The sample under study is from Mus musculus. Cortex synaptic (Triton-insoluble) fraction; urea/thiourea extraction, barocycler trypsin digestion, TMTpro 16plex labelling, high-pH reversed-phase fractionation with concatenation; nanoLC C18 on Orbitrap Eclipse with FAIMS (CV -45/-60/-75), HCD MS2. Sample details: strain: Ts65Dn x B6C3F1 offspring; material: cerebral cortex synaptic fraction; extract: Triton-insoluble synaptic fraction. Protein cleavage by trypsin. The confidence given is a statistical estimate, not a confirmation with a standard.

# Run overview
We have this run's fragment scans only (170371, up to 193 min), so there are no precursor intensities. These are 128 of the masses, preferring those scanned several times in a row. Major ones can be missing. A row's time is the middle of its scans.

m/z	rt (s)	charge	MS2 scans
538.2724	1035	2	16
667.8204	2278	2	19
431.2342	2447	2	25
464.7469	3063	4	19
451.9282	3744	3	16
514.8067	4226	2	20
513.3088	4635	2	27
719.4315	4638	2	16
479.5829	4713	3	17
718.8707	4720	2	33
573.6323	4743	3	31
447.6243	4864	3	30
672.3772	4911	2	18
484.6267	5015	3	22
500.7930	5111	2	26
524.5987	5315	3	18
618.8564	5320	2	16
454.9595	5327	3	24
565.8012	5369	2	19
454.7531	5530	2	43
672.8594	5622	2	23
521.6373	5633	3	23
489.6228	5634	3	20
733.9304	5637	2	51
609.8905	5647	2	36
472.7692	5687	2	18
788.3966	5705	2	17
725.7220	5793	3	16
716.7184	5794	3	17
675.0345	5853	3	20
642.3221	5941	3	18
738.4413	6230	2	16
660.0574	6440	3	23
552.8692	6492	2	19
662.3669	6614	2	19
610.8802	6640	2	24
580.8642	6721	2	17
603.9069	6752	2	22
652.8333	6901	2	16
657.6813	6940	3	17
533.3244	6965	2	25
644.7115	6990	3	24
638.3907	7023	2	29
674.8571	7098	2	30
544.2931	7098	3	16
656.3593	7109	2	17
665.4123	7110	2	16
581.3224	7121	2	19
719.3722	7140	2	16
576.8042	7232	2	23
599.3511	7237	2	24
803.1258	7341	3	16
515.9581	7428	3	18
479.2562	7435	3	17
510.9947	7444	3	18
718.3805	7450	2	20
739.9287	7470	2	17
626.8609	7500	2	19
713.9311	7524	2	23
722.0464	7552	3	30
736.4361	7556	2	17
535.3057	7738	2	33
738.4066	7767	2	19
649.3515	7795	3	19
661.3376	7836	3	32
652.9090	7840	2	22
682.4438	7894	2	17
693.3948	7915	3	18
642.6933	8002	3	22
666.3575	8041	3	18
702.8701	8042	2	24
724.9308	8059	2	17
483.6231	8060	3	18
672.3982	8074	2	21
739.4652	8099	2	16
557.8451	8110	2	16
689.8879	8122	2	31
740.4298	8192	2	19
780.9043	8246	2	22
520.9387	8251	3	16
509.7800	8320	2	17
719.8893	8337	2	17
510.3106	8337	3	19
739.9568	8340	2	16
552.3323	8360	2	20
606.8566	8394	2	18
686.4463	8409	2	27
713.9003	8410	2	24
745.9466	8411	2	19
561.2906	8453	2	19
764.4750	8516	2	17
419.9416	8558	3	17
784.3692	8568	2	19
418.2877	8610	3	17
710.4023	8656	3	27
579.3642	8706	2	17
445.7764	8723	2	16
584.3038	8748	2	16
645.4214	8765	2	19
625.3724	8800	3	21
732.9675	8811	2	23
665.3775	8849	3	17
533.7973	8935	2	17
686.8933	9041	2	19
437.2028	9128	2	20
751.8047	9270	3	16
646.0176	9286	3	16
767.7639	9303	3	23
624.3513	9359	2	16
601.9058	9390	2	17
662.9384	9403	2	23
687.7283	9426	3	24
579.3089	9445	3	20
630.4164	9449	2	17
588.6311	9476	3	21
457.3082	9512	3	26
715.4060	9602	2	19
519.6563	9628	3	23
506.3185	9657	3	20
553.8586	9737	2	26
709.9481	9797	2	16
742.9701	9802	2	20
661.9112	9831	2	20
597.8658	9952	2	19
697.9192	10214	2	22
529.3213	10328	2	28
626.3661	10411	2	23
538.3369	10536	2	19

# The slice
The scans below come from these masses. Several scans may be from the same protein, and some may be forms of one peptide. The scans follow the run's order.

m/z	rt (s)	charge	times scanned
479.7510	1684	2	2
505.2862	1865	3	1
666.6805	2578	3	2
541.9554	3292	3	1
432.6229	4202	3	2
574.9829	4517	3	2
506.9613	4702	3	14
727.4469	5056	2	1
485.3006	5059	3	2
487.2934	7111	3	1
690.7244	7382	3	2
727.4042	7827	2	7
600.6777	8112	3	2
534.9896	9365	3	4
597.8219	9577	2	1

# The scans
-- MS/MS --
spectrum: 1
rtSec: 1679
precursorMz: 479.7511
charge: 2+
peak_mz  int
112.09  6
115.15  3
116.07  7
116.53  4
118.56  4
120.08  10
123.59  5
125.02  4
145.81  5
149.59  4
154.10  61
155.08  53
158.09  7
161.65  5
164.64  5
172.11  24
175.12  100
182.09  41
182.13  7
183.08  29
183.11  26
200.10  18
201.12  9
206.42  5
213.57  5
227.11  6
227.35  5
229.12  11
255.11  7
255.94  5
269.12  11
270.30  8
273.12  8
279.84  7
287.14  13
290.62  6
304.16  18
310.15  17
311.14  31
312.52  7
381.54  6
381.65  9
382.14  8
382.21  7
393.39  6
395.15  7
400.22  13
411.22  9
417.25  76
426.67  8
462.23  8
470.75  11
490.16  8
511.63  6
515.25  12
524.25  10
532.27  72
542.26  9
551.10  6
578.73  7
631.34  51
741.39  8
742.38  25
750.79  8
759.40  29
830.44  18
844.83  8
Candidate: unidentified

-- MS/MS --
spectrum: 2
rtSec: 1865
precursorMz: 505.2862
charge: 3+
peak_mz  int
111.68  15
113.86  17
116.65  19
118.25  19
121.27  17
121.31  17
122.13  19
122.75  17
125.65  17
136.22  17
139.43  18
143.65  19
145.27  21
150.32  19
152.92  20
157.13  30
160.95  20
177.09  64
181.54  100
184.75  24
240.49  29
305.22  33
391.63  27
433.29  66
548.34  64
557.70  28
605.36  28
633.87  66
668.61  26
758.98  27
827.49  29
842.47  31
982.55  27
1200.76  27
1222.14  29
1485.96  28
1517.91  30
Candidate: [TMTpro]-QK[TMTpro]TENGASA
Certainty: moderate, 80%
From: Ptms protein (Ptms, Q66JR8), if the peptide is right
Identified fragments:
y2 177.09
b2++ 433.29
b4++ 548.34
b5++ 605.36
b6++ 633.87
whole tag 305.22

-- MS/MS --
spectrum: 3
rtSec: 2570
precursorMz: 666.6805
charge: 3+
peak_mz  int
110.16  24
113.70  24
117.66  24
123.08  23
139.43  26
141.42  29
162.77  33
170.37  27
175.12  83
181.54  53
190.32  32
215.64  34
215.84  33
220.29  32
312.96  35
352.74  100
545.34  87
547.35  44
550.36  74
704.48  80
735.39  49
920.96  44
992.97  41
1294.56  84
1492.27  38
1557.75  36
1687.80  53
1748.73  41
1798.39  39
Candidate: [TMTpro]-TAEEEDEADPK[TMTpro]R
Certainty: low, 45%
From: Ptms protein (Ptms, Q66JR8), if the peptide is right
Identified fragments:
y1 175.12
y3 704.48
y3++ 352.74
b4 735.39
b9 1294.56

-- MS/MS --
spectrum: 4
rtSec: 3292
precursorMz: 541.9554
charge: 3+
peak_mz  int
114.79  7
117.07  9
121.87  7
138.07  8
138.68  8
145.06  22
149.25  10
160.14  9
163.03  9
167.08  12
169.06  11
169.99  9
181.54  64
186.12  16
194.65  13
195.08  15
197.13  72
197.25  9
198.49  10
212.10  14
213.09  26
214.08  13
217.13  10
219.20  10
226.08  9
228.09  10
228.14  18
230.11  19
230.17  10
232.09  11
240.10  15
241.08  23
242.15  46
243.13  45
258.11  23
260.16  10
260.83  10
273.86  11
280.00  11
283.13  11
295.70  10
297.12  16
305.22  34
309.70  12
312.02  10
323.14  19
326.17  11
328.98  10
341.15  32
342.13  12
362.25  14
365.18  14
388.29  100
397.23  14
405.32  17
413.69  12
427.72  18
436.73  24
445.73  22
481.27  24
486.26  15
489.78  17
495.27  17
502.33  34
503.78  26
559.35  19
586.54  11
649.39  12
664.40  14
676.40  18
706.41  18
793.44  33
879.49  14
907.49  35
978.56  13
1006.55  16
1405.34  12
Candidate: SGSK[TMTpro]ENVQETQI
Certainty: very high, 99%
From: Leucine-rich repeat-containing protein 4B (Lrrc4b, P0C192)
Identified fragments:
y2 260.16
b2 145.06
b3 232.09
b4 664.40
b5 793.44
b5++ 397.23
b6 907.49
b7 1006.55
b7++ 503.78
y2-H2O 242.15
y2-NH3 243.13
b3-H2O 214.08
b6-NH3++ 445.73
b7-NH3++ 495.27
a2 117.07
a6 879.49
a7 978.56
internal SK[TMTpro]E 649.39
internal K[TMTpro]EN 676.40
internal GSK[TMTpro]E 706.41
whole tag 305.22

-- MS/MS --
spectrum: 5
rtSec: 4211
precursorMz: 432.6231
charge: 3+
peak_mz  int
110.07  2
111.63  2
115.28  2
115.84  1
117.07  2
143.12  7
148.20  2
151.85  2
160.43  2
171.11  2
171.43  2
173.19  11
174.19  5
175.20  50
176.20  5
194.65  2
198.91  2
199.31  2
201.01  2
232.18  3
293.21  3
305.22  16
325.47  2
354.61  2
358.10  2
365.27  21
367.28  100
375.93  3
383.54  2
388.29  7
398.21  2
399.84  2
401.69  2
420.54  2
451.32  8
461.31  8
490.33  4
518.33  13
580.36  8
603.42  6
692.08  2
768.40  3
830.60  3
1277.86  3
Candidate: unknown

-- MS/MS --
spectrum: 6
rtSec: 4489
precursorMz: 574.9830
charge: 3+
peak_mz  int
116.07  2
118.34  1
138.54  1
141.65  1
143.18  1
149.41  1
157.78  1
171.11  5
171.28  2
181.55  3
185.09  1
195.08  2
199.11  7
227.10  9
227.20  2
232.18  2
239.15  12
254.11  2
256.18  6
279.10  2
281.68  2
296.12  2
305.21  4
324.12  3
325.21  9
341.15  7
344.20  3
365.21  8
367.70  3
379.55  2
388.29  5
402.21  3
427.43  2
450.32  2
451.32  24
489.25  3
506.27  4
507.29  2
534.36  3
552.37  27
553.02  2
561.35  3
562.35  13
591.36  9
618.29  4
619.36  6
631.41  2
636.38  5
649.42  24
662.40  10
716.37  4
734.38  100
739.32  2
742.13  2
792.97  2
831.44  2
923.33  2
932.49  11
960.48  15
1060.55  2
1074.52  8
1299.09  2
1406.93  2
Candidate: VRYSLDPENPTK[TMTpro]
Certainty: very high, 99%
From: Large ribosomal subunit protein uL22 (Rpl17, Q9CPR4)
Identified fragments:
y1 451.32
y2 552.37
y3 649.42
y3++ 325.21
b2 256.18
b4 506.27
b5 619.36
b6 734.38
b6++ 367.70
b7 831.44
b8 960.48
b9 1074.52
y2-H2O 534.36
y3-H2O 631.41
b2-NH3 239.15
b3-NH3 402.21
b4-NH3 489.25
b6-H2O 716.37
a5 591.36
a8 932.49
internal PT-CO 171.11
internal PT 199.11
internal PE 227.10
internal PEN 341.15
whole tag 305.21

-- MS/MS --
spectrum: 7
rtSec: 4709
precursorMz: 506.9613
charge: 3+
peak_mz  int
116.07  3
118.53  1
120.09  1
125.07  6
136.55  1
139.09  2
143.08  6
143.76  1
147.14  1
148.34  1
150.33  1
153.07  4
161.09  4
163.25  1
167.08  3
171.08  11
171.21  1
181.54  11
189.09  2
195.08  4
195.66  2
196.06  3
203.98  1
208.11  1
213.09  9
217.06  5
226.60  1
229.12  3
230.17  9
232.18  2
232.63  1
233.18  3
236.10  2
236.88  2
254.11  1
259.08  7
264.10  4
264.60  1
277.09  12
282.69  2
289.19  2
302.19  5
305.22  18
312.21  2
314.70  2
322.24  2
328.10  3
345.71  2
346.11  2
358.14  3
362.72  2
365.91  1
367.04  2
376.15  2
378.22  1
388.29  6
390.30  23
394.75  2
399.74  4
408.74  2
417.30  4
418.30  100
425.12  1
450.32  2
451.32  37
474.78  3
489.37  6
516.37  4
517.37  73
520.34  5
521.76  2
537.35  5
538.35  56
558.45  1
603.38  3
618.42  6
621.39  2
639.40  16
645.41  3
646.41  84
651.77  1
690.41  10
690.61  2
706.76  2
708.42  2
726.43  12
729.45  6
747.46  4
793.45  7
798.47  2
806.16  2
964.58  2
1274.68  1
Candidate: [TMTpro]-IVEM[Oxidation]STSK[TMTpro]
Certainty: very high, 99%
From: Ptms protein (Ptms, Q66JR8) (or a close relative)
Identified fragments:
y1 451.32
y2 538.35
y3 639.40
y4 726.43
b1 418.30
b2 517.37
b3 646.41
b4 793.45
y2-H2O 520.34
y3-H2O 621.39
y4-H2O 708.42
b4-CH4SO 729.45
a1 390.30
a2 489.37
a3 618.42
internal ST-CO 161.09
internal ST-H2O 171.08
internal ST 189.09
internal VE 229.12
internal EM[Oxidation]-H2O 259.08
internal EM[Oxidation] 277.09
internal VEM[Oxidation]-H2O 358.14
internal VEM[Oxidation] 376.15
whole tag 305.22

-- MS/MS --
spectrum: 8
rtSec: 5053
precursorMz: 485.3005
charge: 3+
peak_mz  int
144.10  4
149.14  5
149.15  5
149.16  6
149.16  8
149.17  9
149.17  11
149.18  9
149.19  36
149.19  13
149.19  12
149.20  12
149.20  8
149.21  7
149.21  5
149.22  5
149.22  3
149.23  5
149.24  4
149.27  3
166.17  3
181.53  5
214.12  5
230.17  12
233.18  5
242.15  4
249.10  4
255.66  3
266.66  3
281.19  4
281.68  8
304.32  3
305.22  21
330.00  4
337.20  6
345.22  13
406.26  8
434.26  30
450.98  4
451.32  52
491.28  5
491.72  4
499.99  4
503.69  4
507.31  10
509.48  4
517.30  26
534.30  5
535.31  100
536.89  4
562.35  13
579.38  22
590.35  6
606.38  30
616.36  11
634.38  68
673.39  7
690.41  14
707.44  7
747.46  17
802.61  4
Candidate: [TMTpro]-ETVLQQK[TMTpro]
Certainty: very high, 98%
From: Neuronal pentraxin-1 (Nptx1, Q62443)
Identified fragments:
y1 451.32
y2 579.38
y3 707.44
b1 434.26
b2 535.31
b3 634.38
b4 747.46
y2-NH3 562.35
y2-NH3++ 281.68
y3-NH3 690.41
b2-H2O 517.30
b3-H2O 616.36
a1 406.26
a2 507.31
a3 606.38
internal LQ 242.15
whole tag 305.22

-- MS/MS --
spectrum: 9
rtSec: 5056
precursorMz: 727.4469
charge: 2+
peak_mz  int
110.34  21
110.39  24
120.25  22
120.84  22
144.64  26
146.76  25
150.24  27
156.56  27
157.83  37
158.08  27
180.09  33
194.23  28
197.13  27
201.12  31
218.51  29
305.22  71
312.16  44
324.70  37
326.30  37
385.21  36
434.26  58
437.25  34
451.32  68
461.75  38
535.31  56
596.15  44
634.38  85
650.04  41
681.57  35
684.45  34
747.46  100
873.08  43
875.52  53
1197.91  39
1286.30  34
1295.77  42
Same neutral mass as scan 8, in a different charge state and at about the same time. The peaks in common include scan 8's b1, b2, b3, b4 and y1.
Candidate: [TMTpro]-ETVLQQK[TMTpro]
Certainty: high, 95%
From: Neuronal pentraxin-1 (Nptx1, Q62443)
Identified fragments:
y1 451.32
b1 434.26
b2 535.31
b3 634.38
b4 747.46
b5 875.52
whole tag 305.22

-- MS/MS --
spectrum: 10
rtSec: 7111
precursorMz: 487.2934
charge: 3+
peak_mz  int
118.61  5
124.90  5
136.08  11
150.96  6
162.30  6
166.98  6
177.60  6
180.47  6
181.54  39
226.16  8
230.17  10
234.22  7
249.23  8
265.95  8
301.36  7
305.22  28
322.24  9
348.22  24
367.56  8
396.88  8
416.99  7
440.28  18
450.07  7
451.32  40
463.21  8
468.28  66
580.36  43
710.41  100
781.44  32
Candidate: [TMTpro]-YLEAVEK[TMTpro]
Certainty: high, 95%
From: RNA-binding protein Ro60 (RO60, O08848)
Identified fragments:
y1 451.32
y1++ 226.16
y2 580.36
b1 468.28
b3 710.41
b4 781.44
a1 440.28
Imm-Y 136.08
whole tag 305.22

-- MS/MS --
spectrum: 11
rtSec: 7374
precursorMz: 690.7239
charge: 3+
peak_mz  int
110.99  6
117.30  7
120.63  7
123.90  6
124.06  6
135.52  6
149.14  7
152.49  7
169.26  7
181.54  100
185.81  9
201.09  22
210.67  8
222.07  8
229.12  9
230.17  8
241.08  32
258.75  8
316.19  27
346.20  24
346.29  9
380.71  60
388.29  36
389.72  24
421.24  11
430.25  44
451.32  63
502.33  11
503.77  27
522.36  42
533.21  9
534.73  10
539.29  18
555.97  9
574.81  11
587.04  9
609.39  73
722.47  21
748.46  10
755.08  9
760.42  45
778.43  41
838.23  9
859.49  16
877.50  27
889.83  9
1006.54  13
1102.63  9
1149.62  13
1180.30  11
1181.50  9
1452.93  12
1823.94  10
Candidate: [Acetyl]-SEK[TMTpro]SVEAAAELSAK[TMTpro]
Certainty: very high, 99%
From: Ptms protein (Ptms, Q66JR8)
Identified fragments:
y1 451.32
y2 522.36
y3 609.39
y4 722.47
b3++ 346.20
b4 778.43
b4++ 389.72
b5 877.50
b6 1006.54
b6++ 503.77
b7++ 539.29
b8++ 574.81
b2-H2O 241.08
b4-H2O 760.42
b4-H2O++ 380.71
b5-H2O 859.49
b5-H2O++ 430.25
internal EA 201.09
internal VE 229.12
internal EK[TMTpro]SV 748.46

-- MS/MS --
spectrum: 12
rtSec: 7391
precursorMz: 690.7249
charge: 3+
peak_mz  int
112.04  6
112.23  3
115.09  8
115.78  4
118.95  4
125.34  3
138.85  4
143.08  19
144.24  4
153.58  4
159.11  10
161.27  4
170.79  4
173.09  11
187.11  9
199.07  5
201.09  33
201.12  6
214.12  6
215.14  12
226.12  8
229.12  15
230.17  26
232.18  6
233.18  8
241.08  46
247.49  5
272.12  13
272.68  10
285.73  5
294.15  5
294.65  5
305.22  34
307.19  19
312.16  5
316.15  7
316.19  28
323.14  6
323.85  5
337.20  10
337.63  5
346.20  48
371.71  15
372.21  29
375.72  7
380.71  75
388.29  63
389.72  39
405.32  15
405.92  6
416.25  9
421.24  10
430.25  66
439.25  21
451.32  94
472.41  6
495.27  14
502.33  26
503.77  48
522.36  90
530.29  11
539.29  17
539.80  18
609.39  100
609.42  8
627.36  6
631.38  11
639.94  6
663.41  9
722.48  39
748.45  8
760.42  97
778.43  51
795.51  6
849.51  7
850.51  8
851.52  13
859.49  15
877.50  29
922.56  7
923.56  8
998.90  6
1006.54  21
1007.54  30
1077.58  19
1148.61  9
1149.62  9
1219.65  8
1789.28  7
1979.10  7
Same precursor as scan 11 and at about the same time. Shared peaks include scan 11's b5, b6, b6++, b7++, y1, y2, y3 and y4.
Candidate: [Acetyl]-SEK[TMTpro]SVEAAAELSAK[TMTpro]
Certainty: very high, 99%
From: Ptms protein (Ptms, Q66JR8)
Identified fragments:
y1 451.32
y2 522.36
y3 609.39
y4 722.48
y5 851.52
y6 922.56
b3++ 346.20
b4 778.43
b4++ 389.72
b5 877.50
b5++ 439.25
b6 1006.54
b6++ 503.77
b7 1077.58
b7++ 539.29
b8 1148.61
b9 1219.65
b2-H2O 241.08
b3-H2O++ 337.20
b4-H2O 760.42
b4-H2O++ 380.71
b5-H2O 859.49
b5-H2O++ 430.25
b7-H2O++ 530.29
a3 663.41
a5 849.51
internal AA-CO 115.09
internal AA 143.08
internal SV-CO 159.11
internal EA-CO 173.09
internal SV 187.11
internal EA 201.09
internal LS 201.12
internal AAA 214.12
internal VE 229.12
internal EAA 272.12
internal SVE 316.15
internal EK[TMTpro]SV 748.45
whole tag 305.22
b7++ isotope 539.80
b8 isotope 1149.62

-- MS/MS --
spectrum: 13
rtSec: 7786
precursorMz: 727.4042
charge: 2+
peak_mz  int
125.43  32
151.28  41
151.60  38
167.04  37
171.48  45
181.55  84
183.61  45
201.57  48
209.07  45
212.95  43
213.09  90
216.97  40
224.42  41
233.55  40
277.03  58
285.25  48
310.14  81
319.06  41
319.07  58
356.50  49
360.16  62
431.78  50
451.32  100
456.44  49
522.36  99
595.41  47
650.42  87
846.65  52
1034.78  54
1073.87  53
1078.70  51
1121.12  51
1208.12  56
Candidate: no confident match

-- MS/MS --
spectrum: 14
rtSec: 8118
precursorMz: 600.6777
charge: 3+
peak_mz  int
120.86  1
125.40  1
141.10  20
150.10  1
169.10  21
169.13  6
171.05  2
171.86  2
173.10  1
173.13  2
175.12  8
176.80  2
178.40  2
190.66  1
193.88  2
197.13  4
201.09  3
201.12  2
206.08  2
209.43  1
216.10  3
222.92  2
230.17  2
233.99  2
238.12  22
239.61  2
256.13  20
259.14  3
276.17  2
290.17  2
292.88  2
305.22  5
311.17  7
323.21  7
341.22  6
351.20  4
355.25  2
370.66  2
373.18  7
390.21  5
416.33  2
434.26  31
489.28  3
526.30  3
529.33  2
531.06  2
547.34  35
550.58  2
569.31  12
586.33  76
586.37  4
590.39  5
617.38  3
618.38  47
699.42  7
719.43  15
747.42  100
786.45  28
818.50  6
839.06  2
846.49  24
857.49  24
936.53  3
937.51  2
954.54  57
Candidate: [TMTpro]-ELAEVPASIPVNTR
Certainty: very high, 99%
From: Leucine-rich repeat-containing protein 4B (Lrrc4b, P0C192)
Identified fragments:
y1 175.12
y2 276.17
y3 390.21
y4 489.28
y5 586.33
y6 699.42
y7 786.45
y8 857.49
y9 954.54
b1 434.26
b2 547.34
b3 618.38
b4 747.42
b5 846.49
y2-NH3 259.14
y3-NH3 373.18
y5-NH3 569.31
y9-H2O 936.53
y9-NH3 937.51
b2-H2O 529.33
a3 590.39
a4 719.43
a5 818.50
internal PA-CO 141.10
internal PA 169.10
internal VP-CO 169.13
internal SI-CO 173.13
internal VP 197.13
internal AE 201.09
internal SI 201.12
internal NT 216.10
internal PAS-H2O 238.12
internal PAS 256.13
internal PVN 311.17
whole tag 305.22

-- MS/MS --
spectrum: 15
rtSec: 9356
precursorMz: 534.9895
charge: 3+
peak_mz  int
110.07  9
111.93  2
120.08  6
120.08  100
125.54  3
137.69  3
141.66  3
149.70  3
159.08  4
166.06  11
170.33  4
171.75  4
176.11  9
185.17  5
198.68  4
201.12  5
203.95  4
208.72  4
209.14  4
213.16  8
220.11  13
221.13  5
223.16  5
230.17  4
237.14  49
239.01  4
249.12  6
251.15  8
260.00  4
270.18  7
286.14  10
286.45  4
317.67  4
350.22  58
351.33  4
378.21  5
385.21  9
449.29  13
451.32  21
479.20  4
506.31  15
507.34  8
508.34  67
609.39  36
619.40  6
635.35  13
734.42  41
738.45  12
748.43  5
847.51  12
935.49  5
Candidate: VHLVGIDIFTGK[TMTpro]
Certainty: very high, 99%
From: Ptms protein (Ptms, Q66JR8) (or a close relative)
Identified fragments:
y1 451.32
y2 508.34
y3 609.39
b2 237.14
b3 350.22
b4 449.29
b5 506.31
b6 619.40
b7 734.42
b8 847.51
y4-H2O 738.45
a2 209.14
internal TG 159.08
internal LV-CO 185.17
internal LV 213.16
internal FT-CO 221.13
internal HL-CO 223.16
internal FT 249.12
internal HL 251.15
internal LVG 270.18
internal GID 286.14
internal VGID 385.21
Imm-H 110.07
Imm-F 120.08

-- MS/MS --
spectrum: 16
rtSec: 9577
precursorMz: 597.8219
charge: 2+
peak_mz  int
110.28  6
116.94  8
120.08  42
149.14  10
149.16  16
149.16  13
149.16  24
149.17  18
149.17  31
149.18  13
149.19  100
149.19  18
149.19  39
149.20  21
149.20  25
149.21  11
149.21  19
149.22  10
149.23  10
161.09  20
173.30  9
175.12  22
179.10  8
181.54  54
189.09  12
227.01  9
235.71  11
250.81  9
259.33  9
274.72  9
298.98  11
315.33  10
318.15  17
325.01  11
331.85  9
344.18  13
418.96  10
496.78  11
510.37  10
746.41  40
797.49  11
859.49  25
Candidate: unidentified

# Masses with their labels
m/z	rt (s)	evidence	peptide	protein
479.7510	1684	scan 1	unknown	-
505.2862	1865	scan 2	[TMTpro]-QK[TMTpro]TENGASA (uncertain)	Ptms, if the peptide is right
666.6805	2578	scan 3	[TMTpro]-TAEEEDEADPK[TMTpro]R (only a guess)	Ptms, if the peptide is right
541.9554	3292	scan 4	SGSK[TMTpro]ENVQETQI	Lrrc4b
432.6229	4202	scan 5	unknown	-
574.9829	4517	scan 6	VRYSLDPENPTK[TMTpro]	Rpl17
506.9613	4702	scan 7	[TMTpro]-IVEM[Oxidation]STSK[TMTpro]	Ptms (or a close relative)
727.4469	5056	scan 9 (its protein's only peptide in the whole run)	[TMTpro]-ETVLQQK[TMTpro]	Nptx1 (rests on one peptide)
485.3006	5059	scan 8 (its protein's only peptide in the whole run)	[TMTpro]-ETVLQQK[TMTpro]	Nptx1 (rests on one peptide)
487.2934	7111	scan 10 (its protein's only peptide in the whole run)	[TMTpro]-YLEAVEK[TMTpro]	RO60 (rests on one peptide)
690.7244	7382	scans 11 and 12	[Acetyl]-SEK[TMTpro]SVEAAAELSAK[TMTpro]	Ptms
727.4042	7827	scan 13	unknown	-
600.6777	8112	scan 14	[TMTpro]-ELAEVPASIPVNTR	Lrrc4b
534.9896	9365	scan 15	VHLVGIDIFTGK[TMTpro]	Ptms (or a close relative)
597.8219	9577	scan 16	unknown	-

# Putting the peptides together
- Scans 4 and 14: 2 peptides of Leucine-rich repeat-containing protein 4B (Lrrc4b, P0C192). These scans cover residues 78-91 and 698-709 of its 709 residues.
- Scans 7, 11, 12 and 15: 3 peptides of Ptms protein (Ptms, Q66JR8). These scans cover residues 40-47, 56-67 and 111-124 of its 211 residues. 2 of the peptides could also come from a close relative. Scans 2 and 3 may belong here too.